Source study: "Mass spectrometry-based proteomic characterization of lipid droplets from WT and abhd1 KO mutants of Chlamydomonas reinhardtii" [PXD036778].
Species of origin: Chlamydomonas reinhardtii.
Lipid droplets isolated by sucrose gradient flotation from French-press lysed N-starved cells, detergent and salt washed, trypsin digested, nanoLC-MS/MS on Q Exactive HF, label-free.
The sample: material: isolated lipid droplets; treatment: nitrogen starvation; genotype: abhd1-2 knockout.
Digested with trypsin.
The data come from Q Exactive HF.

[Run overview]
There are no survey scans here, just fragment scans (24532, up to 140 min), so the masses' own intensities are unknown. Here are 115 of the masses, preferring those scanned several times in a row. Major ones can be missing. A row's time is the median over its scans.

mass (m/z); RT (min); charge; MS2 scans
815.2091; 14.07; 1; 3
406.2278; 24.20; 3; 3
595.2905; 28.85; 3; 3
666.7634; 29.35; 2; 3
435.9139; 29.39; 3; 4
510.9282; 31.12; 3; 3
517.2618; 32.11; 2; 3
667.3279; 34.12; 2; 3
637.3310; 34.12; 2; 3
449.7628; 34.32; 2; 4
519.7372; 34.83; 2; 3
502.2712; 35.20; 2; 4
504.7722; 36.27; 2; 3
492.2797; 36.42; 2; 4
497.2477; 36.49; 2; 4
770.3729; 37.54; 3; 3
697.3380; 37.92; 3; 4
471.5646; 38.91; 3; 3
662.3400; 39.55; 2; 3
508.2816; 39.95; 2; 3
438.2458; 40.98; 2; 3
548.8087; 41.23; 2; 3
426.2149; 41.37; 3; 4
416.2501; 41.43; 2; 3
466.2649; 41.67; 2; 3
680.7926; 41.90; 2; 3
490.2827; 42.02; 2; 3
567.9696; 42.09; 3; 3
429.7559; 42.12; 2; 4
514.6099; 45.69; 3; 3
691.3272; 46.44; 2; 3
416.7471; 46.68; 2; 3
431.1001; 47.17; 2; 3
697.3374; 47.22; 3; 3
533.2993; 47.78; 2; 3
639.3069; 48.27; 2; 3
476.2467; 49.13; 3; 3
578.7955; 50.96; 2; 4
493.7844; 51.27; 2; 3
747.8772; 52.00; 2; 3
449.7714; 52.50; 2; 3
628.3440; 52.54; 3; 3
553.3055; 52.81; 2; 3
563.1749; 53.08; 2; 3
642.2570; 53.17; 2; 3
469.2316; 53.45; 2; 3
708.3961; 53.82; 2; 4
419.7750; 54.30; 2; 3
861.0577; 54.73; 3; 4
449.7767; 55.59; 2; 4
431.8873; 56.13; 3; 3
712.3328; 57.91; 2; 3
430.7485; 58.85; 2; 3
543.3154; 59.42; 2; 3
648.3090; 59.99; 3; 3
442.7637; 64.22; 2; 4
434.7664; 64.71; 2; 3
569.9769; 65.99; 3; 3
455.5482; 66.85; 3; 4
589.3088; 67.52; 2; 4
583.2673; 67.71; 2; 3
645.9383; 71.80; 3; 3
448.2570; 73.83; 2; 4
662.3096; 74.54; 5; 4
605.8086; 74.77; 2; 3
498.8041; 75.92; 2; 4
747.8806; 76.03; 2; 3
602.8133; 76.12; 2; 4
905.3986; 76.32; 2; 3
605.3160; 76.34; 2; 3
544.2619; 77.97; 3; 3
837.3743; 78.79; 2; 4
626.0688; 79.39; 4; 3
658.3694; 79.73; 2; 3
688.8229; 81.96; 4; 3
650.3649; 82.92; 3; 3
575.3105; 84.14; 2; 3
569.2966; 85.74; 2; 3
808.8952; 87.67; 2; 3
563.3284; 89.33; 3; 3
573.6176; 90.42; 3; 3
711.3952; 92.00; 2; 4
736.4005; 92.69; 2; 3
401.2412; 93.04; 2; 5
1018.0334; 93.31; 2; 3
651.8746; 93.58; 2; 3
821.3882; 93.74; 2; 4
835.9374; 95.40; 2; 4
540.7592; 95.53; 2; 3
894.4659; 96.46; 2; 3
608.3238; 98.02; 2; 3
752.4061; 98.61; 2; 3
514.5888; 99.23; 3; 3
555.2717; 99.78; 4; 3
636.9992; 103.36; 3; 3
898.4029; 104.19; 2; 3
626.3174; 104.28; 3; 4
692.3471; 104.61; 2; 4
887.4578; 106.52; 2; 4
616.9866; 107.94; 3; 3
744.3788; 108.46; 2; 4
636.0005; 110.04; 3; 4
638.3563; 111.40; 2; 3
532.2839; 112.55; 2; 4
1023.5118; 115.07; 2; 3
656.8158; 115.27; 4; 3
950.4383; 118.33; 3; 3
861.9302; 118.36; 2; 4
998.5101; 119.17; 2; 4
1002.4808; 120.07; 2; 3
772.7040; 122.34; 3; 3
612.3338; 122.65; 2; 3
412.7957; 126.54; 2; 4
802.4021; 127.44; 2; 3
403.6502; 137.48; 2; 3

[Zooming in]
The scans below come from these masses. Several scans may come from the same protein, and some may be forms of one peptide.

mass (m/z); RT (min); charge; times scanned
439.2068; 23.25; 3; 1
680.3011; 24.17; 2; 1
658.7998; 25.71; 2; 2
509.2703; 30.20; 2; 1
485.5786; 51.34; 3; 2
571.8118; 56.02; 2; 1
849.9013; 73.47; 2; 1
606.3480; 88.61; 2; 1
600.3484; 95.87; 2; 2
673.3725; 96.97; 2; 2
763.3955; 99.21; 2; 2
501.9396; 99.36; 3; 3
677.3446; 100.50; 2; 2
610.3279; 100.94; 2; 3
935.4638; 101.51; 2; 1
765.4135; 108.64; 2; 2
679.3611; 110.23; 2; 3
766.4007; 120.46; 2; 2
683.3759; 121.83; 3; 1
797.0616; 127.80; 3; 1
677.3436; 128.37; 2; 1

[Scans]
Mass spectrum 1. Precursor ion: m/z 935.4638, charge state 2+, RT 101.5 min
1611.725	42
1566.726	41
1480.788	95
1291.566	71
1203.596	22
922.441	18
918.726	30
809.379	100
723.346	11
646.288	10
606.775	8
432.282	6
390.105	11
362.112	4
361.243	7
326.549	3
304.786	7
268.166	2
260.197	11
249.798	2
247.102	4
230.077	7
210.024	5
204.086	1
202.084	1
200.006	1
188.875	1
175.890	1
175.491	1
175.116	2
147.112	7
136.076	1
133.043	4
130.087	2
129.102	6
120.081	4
Labelled peaks: imm F at 120.081, y1-H2O at 129.102, y1-NH3 at 130.087, imm C(cam) at 133.043, imm Y at 136.076, y1 at 147.112, a2 at 202.084, b2 at 230.077, y2 at 260.197, y3 at 361.243, a3 at 362.112, b3 at 390.105, y4 at 432.282, b11++ at 646.288, b11 at 1291.566, y13 at 1480.788
Best match: DNC[+57.0215]PTYLREAAFATLK
Conf.: good, 90%
Source protein: Betaine lipid synthase (BTA1, Q6DN05)

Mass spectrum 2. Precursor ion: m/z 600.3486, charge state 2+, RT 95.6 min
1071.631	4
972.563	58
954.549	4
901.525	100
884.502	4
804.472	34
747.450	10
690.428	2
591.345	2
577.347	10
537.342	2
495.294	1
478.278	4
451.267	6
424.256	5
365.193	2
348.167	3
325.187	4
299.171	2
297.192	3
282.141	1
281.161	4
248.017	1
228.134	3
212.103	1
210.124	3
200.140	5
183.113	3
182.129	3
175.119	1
Labelled peaks: y1 at 175.119, a2 at 200.140, b2-H2O at 210.124, internal PGG at 212.103, b2 at 228.134, b3-H2O at 281.161, b3-NH3 at 282.141, b3 at 299.171, internal VAPG at 325.187, y2-NH3 at 348.167, y2 at 365.193, internal PGGIV at 424.256, y8++ at 451.267, y3 at 478.278, internal PGGIVI at 537.342, y4 at 577.347, precursor-H2O++ at 591.345, y5 at 690.428, y6 at 747.450, y7 at 804.472, y8-NH3 at 884.502, y8 at 901.525, y9 at 972.563, y10 at 1071.631
Best match: QVAPGGIVIW[+3.9949]R
Conf.: good, 90%
Source protein: Betaine lipid synthase (BTA1, Q6DN05)

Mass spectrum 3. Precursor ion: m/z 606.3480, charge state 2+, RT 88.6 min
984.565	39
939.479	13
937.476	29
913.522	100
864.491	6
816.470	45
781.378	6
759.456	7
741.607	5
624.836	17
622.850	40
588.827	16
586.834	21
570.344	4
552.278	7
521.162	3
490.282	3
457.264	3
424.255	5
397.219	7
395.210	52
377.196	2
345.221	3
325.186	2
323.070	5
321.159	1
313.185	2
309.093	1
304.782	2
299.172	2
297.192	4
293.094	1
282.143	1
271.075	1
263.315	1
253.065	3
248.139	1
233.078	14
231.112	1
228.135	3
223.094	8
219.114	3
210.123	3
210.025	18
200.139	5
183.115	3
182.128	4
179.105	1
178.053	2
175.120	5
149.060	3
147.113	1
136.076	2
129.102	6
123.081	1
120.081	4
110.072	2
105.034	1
Compared with scan 2, the neutral mass is about 12.00 Da heavier. The peaks in common include scan 2's b2, b3 and y1. Moved by the same mass: that scan's y2 to 377.196, y3 to 490.282, y6 to 759.456, y7 to 816.470, y8 to 913.522.
Labelled peaks: y1 at 175.120, a2 at 200.139, b2-H2O at 210.123, b2 at 228.135, b3-NH3 at 282.143, b3 at 299.172, internal VAPG at 325.186, y2 at 377.196, internal PGGIV at 424.255, y8++ at 457.264, y3 at 490.282, y6 at 759.456, y7 at 816.470, y8 at 913.522, y9 at 984.565
Best match: QVAPGGIVIW[+15.9949]R
Conf.: good, 90%
Source protein: Betaine lipid synthase (BTA1, Q6DN05)

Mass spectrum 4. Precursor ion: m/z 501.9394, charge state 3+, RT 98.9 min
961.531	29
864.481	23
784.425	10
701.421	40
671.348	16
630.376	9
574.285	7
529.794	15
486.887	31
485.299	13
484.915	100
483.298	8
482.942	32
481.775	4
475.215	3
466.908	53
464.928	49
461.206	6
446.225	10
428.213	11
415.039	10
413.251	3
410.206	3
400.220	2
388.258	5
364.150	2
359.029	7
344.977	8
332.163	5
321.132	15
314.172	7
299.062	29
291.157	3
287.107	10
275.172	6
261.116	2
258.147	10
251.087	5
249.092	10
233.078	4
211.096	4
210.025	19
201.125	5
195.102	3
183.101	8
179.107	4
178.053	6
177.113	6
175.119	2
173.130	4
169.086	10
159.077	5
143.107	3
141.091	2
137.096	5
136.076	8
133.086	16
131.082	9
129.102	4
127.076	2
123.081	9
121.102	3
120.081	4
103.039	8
Labelled peaks: y1-H2O at 129.102, a2 at 131.082, imm Y at 136.076, b2 at 159.077, y2-NH3 at 258.147, y2 at 275.172, internal AEL at 314.172, internal PYA at 332.163, internal YAE at 364.150, y3 at 388.258, b5-H2O at 428.213, b5 at 446.225, internal PYAE at 461.206, y9++ at 529.794, internal PYAEL at 574.285, y5 at 630.376, y6 at 701.421, y7 at 864.481, y8 at 961.531
Best match: SASLSPPYAELIQK
Conf.: firm, 99%
Source protein: Betaine lipid synthase (BTA1, Q6DN05)

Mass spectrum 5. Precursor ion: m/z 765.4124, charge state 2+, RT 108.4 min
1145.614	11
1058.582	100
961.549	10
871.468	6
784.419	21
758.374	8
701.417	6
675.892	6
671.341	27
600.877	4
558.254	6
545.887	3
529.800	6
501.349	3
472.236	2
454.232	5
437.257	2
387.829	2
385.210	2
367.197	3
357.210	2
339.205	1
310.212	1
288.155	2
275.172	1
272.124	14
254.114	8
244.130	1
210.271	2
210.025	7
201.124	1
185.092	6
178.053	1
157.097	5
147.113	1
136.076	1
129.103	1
Compared with scan 4, this peptide measures about 26.01 Da heavier. The peaks in common include scan 4's y2, y6, y8 and y9++. Shifted by that mass: that scan's b2 to 185.092, b5 to 472.236.
Labelled peaks: y1-H2O at 129.103, imm Y at 136.076, y1 at 147.113, a2 at 157.097, b2 at 185.092, internal SL at 201.124, a3 at 244.130, b3-H2O at 254.114, b3 at 272.124, y2 at 275.172, internal SLS at 288.155, b4-H2O at 367.197, b4 at 385.210, b5-H2O at 454.232, b5 at 472.236, y4 at 501.349, y9++ at 529.800, internal PPYAE at 558.254, internal PPYAEL at 671.341, y6 at 701.417, y8 at 961.549, y9 at 1058.582, y10 at 1145.614
Best match: [+26.0157]-SASLSPPYAELIQK
Conf.: good, 85%
Source protein: Betaine lipid synthase (BTA1, Q6DN05)

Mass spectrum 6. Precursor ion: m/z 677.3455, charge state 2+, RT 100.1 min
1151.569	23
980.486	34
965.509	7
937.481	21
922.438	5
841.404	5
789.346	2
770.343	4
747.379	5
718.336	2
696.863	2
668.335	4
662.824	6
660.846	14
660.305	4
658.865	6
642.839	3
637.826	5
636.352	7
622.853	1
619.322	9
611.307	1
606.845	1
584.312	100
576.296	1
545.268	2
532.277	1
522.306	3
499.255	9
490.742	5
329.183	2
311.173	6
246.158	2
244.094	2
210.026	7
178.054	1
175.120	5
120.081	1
Labelled peaks: y1 at 175.120, b3 at 244.094, y2 at 246.158, y8-NH3++ at 490.742, y8++ at 499.255, y4 at 522.306, y10++ at 584.312, y5-NH3 at 619.322, y5 at 636.352, precursor-H2O++ at 668.335, b7 at 718.336, y6-NH3 at 770.343, y8-NH3 at 980.486
Best match: ADGIPIENYIAR and a sodium ion in place of a proton (+21.982 Da), position not fixed by the fragments
Conf.: good, 90%
Source protein: Betaine lipid synthase (BTA1, Q6DN05)

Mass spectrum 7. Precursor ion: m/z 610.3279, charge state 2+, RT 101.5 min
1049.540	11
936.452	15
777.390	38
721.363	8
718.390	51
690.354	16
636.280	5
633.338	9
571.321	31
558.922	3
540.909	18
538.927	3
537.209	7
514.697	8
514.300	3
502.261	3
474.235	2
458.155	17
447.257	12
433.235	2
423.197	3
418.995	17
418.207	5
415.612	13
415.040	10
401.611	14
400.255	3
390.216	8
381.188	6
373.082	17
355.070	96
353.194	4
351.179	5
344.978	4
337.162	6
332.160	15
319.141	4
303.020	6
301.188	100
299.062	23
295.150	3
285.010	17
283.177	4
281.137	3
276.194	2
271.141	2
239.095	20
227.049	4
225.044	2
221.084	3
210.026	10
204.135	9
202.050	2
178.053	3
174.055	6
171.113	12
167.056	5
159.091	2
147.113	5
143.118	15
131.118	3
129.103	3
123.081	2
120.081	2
Labelled peaks: imm F at 120.081, y1-H2O at 129.103, a2 at 143.118, y1 at 147.113, imm W at 159.091, b2 at 171.113, y2 at 204.135, internal GGGV at 271.141, y3-H2O at 283.177, y3 at 301.188, internal FGGG at 319.141, y4 at 400.255, y6 at 514.300, y7 at 571.321, y8 at 718.390, y9 at 936.452, y10 at 1049.540
Best match: AVLW[+31.9898]FGGGVPGK
Conf.: good, 90%
Source protein: Betaine lipid synthase (BTA1, Q6DN05)

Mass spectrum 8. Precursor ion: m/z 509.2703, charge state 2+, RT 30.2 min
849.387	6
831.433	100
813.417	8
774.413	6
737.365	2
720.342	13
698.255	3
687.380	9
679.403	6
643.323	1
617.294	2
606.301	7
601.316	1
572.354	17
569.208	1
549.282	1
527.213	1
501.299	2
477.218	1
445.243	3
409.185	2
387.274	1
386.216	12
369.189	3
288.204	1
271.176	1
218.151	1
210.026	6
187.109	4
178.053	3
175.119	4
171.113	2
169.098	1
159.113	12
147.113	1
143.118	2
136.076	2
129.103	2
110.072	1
Labelled peaks: a2 at 159.113, b2-H2O at 169.098, y1 at 175.119, b2 at 187.109, y2-NH3 at 271.176, y2 at 288.204, y3 at 387.274, y5 at 572.354, y6 at 687.380, y7 at 774.413, y8-H2O at 813.417, y8 at 831.433
Best match: SVGSDANVIR
Conf.: firm, 99%
Source protein: FAS1 domain-containing protein (CHLRE_12g492600v5, A8JDR9)
Probably co-isolated: GLENGYPGGR (2+, m/z 510.25): b2 at 171.113, y4 at 386.216, y5 at 549.282, y6 at 606.301, y7 at 720.342, y8 at 849.387

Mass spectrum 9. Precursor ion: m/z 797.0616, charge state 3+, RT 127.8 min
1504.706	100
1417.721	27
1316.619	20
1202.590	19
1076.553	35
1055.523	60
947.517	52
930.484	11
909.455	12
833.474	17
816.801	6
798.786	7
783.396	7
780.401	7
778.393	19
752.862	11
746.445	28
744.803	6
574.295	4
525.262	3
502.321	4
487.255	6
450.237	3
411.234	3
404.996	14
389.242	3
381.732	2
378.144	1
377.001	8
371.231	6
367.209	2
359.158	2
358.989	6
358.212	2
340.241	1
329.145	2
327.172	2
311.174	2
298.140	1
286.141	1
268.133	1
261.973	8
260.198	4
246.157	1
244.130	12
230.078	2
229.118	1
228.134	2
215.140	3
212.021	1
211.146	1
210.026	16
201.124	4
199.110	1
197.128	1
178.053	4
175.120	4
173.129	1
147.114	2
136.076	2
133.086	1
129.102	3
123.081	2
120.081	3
Labelled peaks: imm F at 120.081, internal TV-CO at 173.129, y1 at 175.120, internal LT-H2O at 197.128, internal TV at 201.124, internal LT at 215.140, internal NL at 228.134, internal DN at 230.078, b3 at 244.130, y2 at 246.157, internal VDN at 329.145, internal ELK at 371.231, y12++ at 752.862, y15++ at 909.455, y8 at 1055.523, y9 at 1202.590, y12 at 1504.706
Best match: SGVVDNLTVSTNFFM[+31.9898]EELKAR
Conf.: speculative, 35%
Source protein: Betaine lipid synthase (BTA1, Q6DN05), if the peptide is right

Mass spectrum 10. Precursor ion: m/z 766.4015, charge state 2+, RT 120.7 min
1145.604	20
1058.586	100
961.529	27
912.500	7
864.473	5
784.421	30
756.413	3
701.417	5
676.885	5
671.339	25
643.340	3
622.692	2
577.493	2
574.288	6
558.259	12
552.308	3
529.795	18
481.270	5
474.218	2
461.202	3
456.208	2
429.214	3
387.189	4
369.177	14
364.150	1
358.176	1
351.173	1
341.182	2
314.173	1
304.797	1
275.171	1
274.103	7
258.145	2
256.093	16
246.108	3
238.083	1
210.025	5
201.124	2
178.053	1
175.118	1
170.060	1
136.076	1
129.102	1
Relative to scan 4, this peptide measures about 27.99 Da heavier. Recurring here: that scan's y2, y6, y7, y8 and y9++. Moved by the same mass: scan 4's b5 to 474.218.
Labelled peaks: y1-H2O at 129.102, imm Y at 136.076, internal SL at 201.124, a3 at 246.108, b3-H2O at 256.093, y2-NH3 at 258.145, b3 at 274.103, y2 at 275.171, internal AEL at 314.173, internal PPY at 358.176, internal YAE at 364.150, b4-H2O at 369.177, b4 at 387.189, internal PPYA at 429.214, b5-H2O at 456.208, internal PYAE at 461.202, b5 at 474.218, y8++ at 481.270, y9++ at 529.795, internal PYAEL at 574.288, internal PPYAEL at 671.339, y6 at 701.417, y7 at 864.473, y8 at 961.529, y9 at 1058.586
Best match: [+27.9949]-SASLSPPYAELIQK
Conf.: tentative, 60%
Next best: SAS[+27.9949]LSPPYAELIQK - speculative, 15%; S[+27.9949]ASLSPPYAELIQK - speculative, 10%
Same sequence; the site is what is uncertain.
Source protein: Betaine lipid synthase (BTA1, Q6DN05)

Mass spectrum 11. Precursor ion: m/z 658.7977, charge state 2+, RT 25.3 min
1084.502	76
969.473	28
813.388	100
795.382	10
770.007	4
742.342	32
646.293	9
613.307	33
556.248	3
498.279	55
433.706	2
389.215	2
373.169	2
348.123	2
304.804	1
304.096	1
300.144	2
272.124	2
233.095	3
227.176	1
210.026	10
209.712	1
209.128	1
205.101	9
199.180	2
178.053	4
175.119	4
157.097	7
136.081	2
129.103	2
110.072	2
Labelled peaks: imm H at 110.072, internal GV-CO at 129.103, internal GV at 157.097, y1 at 175.119, a2 at 205.101, b2 at 233.095, internal DGV at 272.124, internal MDG at 304.096, b3 at 348.123, y4 at 498.279, y5 at 613.307, y6 at 742.342, y7-H2O at 795.382, y7 at 813.388, y9 at 969.473, y10 at 1084.502
Best match: TMDGVAEN[+0.9840]SHVR
Conf.: firm, 98%
Source protein: Betaine lipid synthase (BTA1, Q6DN05)

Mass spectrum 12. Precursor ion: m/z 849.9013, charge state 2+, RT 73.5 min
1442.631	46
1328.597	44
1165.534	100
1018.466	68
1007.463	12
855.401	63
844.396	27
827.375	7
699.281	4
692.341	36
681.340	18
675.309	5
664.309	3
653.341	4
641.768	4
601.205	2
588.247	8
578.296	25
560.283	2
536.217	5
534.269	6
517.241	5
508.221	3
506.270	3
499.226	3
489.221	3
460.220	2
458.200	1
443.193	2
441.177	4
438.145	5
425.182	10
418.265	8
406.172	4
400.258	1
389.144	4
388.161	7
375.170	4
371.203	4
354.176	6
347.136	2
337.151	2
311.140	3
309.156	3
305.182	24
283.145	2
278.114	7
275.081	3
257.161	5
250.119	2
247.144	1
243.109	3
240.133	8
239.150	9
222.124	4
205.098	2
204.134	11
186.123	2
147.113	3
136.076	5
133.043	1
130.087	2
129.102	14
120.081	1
Labelled peaks: imm F at 120.081, y1-H2O at 129.102, y1-NH3 at 130.087, imm C(cam) at 133.043, imm Y at 136.076, y1 at 147.113, y2-H2O at 186.123, y2 at 204.134, b2-H2O at 239.150, b2-NH3 at 240.133, internal QN at 243.109, internal NY-CO at 250.119, b2 at 257.161, internal NC[+57.0215] at 275.081, internal NY at 278.114, internal YF-CO at 283.145, y3 at 305.182, internal YF at 311.140, b3-NH3 at 354.176, b3 at 371.203, internal C[+57.0215]LT at 375.170, y4-H2O at 400.258, internal QNY at 406.172, y4 at 418.265, internal NYF at 425.182, internal YNC[+57.0215] at 438.145, internal YYN at 441.177, a4 at 506.270, b4-NH3 at 517.241, b4 at 534.269, y5-H2O at 560.283, y5 at 578.296, internal NYFY at 588.247, internal YYNC[+57.0215] at 601.205, a5 at 653.341, b5-NH3 at 664.309, y6-NH3 at 675.309, b5 at 681.340, y6 at 692.341, b6-NH3 at 827.375, b6 at 844.396, y7 at 855.401, b7 at 1007.463, y8 at 1018.466, y9 at 1165.534, y10 at 1328.597, y11 at 1442.631
Best match: KQNYFYYNC[+57.0215]LTGK
Conf.: firm, 99%
Source protein: Betaine lipid synthase (BTA1, Q6DN05)

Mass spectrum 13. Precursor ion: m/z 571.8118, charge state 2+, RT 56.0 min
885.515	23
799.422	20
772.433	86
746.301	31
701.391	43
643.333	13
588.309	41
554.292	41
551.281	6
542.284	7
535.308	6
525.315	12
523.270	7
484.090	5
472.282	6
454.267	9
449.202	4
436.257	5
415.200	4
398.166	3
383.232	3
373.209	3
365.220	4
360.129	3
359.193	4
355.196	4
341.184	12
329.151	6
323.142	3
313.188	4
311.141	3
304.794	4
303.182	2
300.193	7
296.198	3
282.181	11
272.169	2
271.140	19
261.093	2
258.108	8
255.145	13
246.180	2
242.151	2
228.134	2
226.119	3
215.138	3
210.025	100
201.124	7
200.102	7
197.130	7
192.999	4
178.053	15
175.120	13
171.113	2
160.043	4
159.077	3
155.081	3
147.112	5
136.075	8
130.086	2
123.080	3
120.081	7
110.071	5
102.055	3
Labelled peaks: imm E at 102.055, y1 at 175.120, internal ALG at 242.151, b3 at 258.108, y2 at 303.182, y5 at 588.309, y6 at 701.391, y7 at 772.433, y8 at 885.515
Best match: GAEIALGEVQR
Conf.: firm, 99%
Source protein: Calcium-dependent protein kinase (CHLRE_19g750597v5, A0A2K3CND8)

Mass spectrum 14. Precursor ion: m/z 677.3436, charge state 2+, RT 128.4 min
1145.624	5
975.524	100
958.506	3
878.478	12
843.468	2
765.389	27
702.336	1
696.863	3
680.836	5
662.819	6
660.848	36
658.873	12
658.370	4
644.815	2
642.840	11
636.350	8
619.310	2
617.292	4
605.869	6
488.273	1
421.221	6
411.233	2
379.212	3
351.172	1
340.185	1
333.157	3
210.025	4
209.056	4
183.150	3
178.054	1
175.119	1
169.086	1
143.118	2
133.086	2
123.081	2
Labelled peaks: y1 at 175.119, b2 at 209.056, internal PIE at 340.185, y8++ at 488.273, internal PIENY at 617.292, y5-NH3 at 619.310, y5 at 636.350, y6 at 765.389, y7 at 878.478, y8-NH3 at 958.506, y8 at 975.524, y10 at 1145.624
Best match: ADGIPIENYIAR and a sodium ion in place of a proton (+21.982 Da), position not fixed by the fragments
Conf.: good, 90%
Source protein: Betaine lipid synthase (BTA1, Q6DN05)

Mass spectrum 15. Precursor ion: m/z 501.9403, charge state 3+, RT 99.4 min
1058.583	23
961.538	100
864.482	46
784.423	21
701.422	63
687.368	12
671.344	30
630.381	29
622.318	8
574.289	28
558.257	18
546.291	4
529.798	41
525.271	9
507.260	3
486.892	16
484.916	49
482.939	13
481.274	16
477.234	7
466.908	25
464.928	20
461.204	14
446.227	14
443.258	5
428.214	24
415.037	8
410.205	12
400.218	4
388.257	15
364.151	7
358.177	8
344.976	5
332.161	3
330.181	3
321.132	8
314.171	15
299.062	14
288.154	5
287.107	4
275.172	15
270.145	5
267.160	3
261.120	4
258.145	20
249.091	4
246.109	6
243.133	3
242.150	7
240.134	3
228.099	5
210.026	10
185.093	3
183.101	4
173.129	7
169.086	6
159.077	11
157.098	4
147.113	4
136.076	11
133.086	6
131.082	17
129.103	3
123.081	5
Same precursor as scan 4. Recurring here: scan 4's b5, y2, y3, y5, y6, y7, y8 and y9++.
Labelled peaks: y1-H2O at 129.103, a2 at 131.082, imm Y at 136.076, y1 at 147.113, internal SP-CO at 157.098, b2 at 159.077, internal SP at 185.093, b3-H2O at 228.099, internal IQ at 242.150, internal EL at 243.133, b3 at 246.109, y2-NH3 at 258.145, internal SLS-H2O at 270.145, y2 at 275.172, internal SLS at 288.154, internal AEL at 314.171, internal PYA at 332.161, internal PPY at 358.177, internal YAE at 364.151, y3 at 388.257, b5-H2O at 428.214, b5 at 446.227, internal PYAE at 461.204, internal YAEL at 477.234, y8++ at 481.274, b6-H2O at 525.271, y9++ at 529.798, internal PPYAE at 558.257, internal PYAEL at 574.289, b7-H2O at 622.318, y5 at 630.381, internal PPYAEL at 671.344, y6 at 701.422, y7 at 864.482, y8 at 961.538, y9 at 1058.583
Best match: SASLSPPYAELIQK
Conf.: firm, 99%
Source protein: Betaine lipid synthase (BTA1, Q6DN05)

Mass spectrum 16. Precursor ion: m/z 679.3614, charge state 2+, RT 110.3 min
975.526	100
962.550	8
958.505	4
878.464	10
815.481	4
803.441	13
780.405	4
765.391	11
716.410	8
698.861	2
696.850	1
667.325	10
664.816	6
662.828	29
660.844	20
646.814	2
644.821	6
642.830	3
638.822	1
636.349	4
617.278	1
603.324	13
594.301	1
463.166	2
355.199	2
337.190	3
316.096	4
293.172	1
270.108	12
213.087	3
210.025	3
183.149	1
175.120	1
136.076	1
Against scan 14, the neutral mass is about 4.04 Da heavier. Shared peaks include that scan's y1, y5, y6, y7 and y8. Moved by the same mass: that scan's b2 to 213.087.
Labelled peaks: imm Y at 136.076, y1 at 175.120, b2 at 213.087, b3 at 270.108, y5 at 636.349, y6 at 765.391, y7 at 878.464, y8-NH3 at 958.505, y8 at 975.526
Best match: [+26.0157]-ADGIPIENYIAR
Conf.: good, 85%
Source protein: Betaine lipid synthase (BTA1, Q6DN05)

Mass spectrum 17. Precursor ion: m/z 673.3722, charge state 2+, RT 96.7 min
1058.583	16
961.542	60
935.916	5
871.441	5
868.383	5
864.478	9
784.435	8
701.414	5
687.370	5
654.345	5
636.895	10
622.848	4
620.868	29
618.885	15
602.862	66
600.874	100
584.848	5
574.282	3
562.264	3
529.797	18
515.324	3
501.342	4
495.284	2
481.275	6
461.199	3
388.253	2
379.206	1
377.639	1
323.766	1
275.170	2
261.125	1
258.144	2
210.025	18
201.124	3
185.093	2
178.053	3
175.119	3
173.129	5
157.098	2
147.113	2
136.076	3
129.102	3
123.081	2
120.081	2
Against scan 4, this peptide measures about 158.07 Da lighter. The peaks in common include scan 4's y2, y3, y6, y7, y8 and y9++.
Labelled peaks: y1-H2O at 129.102, imm Y at 136.076, y1 at 147.113, a2 at 173.129, b2 at 201.124, y2-NH3 at 258.144, y2 at 275.170, y3 at 388.253, internal PYAE at 461.199, y8++ at 481.275, y4 at 501.342, y9++ at 529.797, internal PYAEL at 574.282, internal PYAELI at 687.370, y6 at 701.414, y7 at 864.478, y8 at 961.542, y9 at 1058.583
Best match: SLSPPYAELIQK
Conf.: firm, 99%
Source protein: Betaine lipid synthase (BTA1, Q6DN05)

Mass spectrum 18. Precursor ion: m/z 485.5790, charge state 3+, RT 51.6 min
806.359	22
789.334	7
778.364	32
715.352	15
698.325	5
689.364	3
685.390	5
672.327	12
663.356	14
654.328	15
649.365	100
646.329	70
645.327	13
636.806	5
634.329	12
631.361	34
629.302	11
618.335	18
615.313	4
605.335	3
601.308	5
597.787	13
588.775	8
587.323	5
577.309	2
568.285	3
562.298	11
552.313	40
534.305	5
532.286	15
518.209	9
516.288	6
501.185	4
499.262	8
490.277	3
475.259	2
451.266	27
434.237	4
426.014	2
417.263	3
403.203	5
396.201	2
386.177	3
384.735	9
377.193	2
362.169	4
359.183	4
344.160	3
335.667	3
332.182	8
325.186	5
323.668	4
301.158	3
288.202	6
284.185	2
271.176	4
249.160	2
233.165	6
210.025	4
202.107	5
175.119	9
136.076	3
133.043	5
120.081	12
Labelled peaks: imm F at 120.081, imm C(cam) at 133.043, imm Y at 136.076, y1 at 175.119, a2 at 233.165, y2-NH3 at 271.176, y2 at 288.202, b5++ at 323.668, y5++ at 325.186, internal PTY-H2O at 344.160, internal PTY at 362.169, internal RDN at 386.177, y6-H2O++ at 396.201, b3 at 417.263, y3-NH3 at 434.237, y3 at 451.266, internal LRDN at 499.262, b4 at 532.286, y4-H2O at 534.305, y4 at 552.313, y9++ at 597.787, a5 at 618.335, b5-NH3 at 629.302, y5-H2O at 631.361, y10-H2O++ at 645.327, b5 at 646.329, y5 at 649.365, y10++ at 654.328, a6 at 778.364, b6-NH3 at 789.334, b6 at 806.359
Best match: FLRDNC[+57.0215]PTYLR
Conf.: firm, 99%
Source protein: Betaine lipid synthase (BTA1, Q6DN05)

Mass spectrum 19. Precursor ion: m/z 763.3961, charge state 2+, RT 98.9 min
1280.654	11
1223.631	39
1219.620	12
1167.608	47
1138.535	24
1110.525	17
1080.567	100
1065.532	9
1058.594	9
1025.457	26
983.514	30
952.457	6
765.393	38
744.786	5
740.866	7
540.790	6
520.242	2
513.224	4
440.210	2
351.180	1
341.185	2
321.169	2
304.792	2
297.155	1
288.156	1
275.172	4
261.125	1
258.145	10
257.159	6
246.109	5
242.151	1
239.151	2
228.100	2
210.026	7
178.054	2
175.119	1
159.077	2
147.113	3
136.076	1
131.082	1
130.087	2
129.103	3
Relative to scan 15, this peptide measures about 21.98 Da heavier. Shared peaks include that scan's b2, b3, y1 and y2. Moved by the same mass, divided by the ion's charge: that scan's y8 to 983.514, y9 to 1080.567, y9++ to 540.790.
Labelled peaks: y1-H2O at 129.103, y1-NH3 at 130.087, a2 at 131.082, imm Y at 136.076, y1 at 147.113, b2 at 159.077, b3-H2O at 228.100, internal IQ at 242.151, b3 at 246.109, y2-NH3 at 258.145, internal PY at 261.125, y2 at 275.172, internal SLS at 288.156, b4-H2O at 341.185, y9++ at 540.790, y8 at 983.514, b10 at 1025.457, y9 at 1080.567, b11 at 1138.535, y10 at 1167.608
Best match: SASLSPPYAELIQK, carrying a sodium ion in place of a proton (+21.982 Da) at an undetermined site
Conf.: good, 90%
Source protein: Betaine lipid synthase (BTA1, Q6DN05)

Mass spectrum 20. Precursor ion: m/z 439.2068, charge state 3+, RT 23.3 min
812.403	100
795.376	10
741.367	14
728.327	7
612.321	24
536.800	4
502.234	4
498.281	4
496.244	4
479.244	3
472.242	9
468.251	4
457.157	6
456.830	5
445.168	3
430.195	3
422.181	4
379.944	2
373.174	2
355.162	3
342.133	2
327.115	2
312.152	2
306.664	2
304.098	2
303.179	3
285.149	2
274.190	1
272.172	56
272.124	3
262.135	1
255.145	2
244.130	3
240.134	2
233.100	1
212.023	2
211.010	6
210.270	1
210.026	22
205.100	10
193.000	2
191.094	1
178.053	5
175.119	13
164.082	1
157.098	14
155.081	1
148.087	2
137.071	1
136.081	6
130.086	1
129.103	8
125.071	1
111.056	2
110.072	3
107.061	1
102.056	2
Compared with scan 11, this peptide measures about 0.98 Da lighter. The peaks in common include that scan's y1 and y4. Shifted by that mass: scan 11's y5 to 612.321, y6 to 741.367, y7 to 812.403.
Labelled peaks: imm E at 102.056, imm H at 110.072, internal GV-CO at 129.103, internal GV at 157.098, y1 at 175.119, a2 at 205.100, internal DGV at 272.124, y2 at 274.190, internal MDG at 304.098, y5++ at 306.664, y4 at 498.281, y5 at 612.321, y6 at 741.367, y7-NH3 at 795.376, y7 at 812.403
Best match: TMDGVAENSHVR
Conf.: firm, 99%
Source protein: Betaine lipid synthase (BTA1, Q6DN05)

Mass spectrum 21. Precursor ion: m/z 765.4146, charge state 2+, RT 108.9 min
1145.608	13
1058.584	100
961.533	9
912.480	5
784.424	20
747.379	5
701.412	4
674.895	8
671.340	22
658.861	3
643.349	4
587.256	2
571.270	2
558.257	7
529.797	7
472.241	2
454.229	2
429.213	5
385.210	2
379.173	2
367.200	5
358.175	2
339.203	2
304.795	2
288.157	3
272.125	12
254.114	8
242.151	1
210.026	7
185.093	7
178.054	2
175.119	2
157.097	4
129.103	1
Labelled peaks: y1-H2O at 129.103, a2 at 157.097, b2 at 185.093, internal IQ at 242.151, b3-H2O at 254.114, b3 at 272.125, internal SLS at 288.157, internal PPY at 358.175, b4-H2O at 367.200, b4 at 385.210, internal PPYA at 429.213, b5-H2O at 454.229, b5 at 472.241, y9++ at 529.797, internal PPYAE at 558.257, internal PPYAEL at 671.340, y6 at 701.412, y8 at 961.533, y9 at 1058.584, y10 at 1145.608
Best match: [+26.0157]-SASLSPPYAELIQK
Conf.: speculative, 35%
Source protein: Betaine lipid synthase (BTA1, Q6DN05), if the peptide is right

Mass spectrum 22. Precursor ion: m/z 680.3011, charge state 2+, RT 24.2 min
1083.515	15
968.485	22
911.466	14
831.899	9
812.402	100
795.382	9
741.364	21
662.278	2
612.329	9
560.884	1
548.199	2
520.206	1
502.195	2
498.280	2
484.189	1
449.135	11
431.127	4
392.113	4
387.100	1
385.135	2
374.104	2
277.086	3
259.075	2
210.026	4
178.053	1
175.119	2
Relative to scan 20, this peptide measures about 43.99 Da heavier. Shared peaks include scan 20's y1, y4, y5, y6 and y7.
Labelled peaks: y1 at 175.119, b2-H2O at 259.075, b2 at 277.086, b3-H2O at 374.104, b4-CH4SO at 385.135, b3 at 392.113, b4-H2O at 431.127, b4 at 449.135, y4 at 498.280, a5 at 520.206, b5 at 548.199, y5 at 612.329, y6 at 741.364, y7-NH3 at 795.382, y7 at 812.402, y8 at 911.466, y9 at 968.485, y10 at 1083.515
Best match: [+27.9949]-TM[+15.9949]DGVAENSHVR
Conf.: fair, 75%
Next best: T[+27.9949]M[+15.9949]DGVAENSHVR - speculative, 15%
Same sequence; the site is what is uncertain.
Source protein: Betaine lipid synthase (BTA1, Q6DN05)

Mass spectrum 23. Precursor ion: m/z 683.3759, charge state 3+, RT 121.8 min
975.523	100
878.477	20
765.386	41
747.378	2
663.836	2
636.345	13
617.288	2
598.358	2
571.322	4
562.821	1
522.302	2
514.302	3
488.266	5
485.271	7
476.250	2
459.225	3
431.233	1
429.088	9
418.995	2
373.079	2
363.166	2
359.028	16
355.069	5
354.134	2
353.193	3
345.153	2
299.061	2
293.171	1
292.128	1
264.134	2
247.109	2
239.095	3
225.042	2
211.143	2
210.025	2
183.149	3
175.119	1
Compared with scan 16, the neutral mass is about 690.40 Da heavier. The peaks in common include scan 16's y1, y5, y6, y7 and y8.
Labelled peaks: y1 at 175.119, internal IP-CO at 183.149, internal IP at 211.143, a2 at 264.134, b2 at 292.128, b3-H2O at 345.153, b3 at 363.166, b4-NH3 at 459.225, b4 at 476.250, y8++ at 488.266, y4 at 522.302, b5-H2O at 571.322, internal PIENY at 617.288, y5 at 636.345, y6-H2O at 747.378, y6 at 765.386, y7 at 878.477, y8 at 975.523
Best match: QYALIKADGIPIENYIAR
Conf.: firm, 99%
Source protein: Betaine lipid synthase (BTA1, Q6DN05)

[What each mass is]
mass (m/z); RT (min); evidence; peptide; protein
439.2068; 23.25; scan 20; TMDGVAENSHVR; BTA1
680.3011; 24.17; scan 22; [+27.9949]-TM[+15.9949]DGVAENSHVR (site uncertain); BTA1
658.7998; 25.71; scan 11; TMDGVAEN[+0.9840]SHVR; BTA1
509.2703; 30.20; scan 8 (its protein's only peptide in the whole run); SVGSDANVIR; FAS1 domain-containing protein (A8JDR9) (rests on one peptide)
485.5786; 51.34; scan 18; FLRDNC[+57.0215]PTYLR; BTA1
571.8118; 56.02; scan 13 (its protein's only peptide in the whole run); GAEIALGEVQR; Calcium-dependent protein kinase (A0A2K3CND8) (rests on one peptide)
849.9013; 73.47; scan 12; KQNYFYYNC[+57.0215]LTGK; BTA1
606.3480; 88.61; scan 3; QVAPGGIVIW[+15.9949]R; BTA1
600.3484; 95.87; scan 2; QVAPGGIVIW[+3.9949]R; BTA1
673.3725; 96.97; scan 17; SLSPPYAELIQK; BTA1
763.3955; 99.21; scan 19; SASLSPPYAELIQK with a sodium ion in place of a proton (+21.982 Da); the site is not settled; BTA1
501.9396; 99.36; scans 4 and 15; SASLSPPYAELIQK; BTA1
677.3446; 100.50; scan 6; ADGIPIENYIAR + a sodium ion in place of a proton (+21.982 Da) (site open); BTA1
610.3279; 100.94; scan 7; AVLW[+31.9898]FGGGVPGK; BTA1
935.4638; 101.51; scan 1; DNC[+57.0215]PTYLREAAFATLK; BTA1
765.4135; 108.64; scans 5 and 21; [+26.0157]-SASLSPPYAELIQK; BTA1
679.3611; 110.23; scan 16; [+26.0157]-ADGIPIENYIAR; BTA1
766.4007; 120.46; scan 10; [+27.9949]-SASLSPPYAELIQK (site uncertain); BTA1
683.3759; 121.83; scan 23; QYALIKADGIPIENYIAR; BTA1
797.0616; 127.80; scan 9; SGVVDNLTVSTNFFM[+31.9898]EELKAR (only a guess); BTA1, if the peptide is right
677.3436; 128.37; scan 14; ADGIPIENYIAR with a sodium ion in place of a proton (+21.982 Da); the site is not settled; BTA1

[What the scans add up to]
- Scans 1, 2, 3, 4, 5, 6, 7, 10, 11, 12, 14, 15, 16, 17, 18, 19, 20, 22 and 23: 10 peptides of Betaine lipid synthase (BTA1, Q6DN05). These scans cover residues 482-555 and 605-629 of its 666 residues. Scans 9 and 21 may belong here too.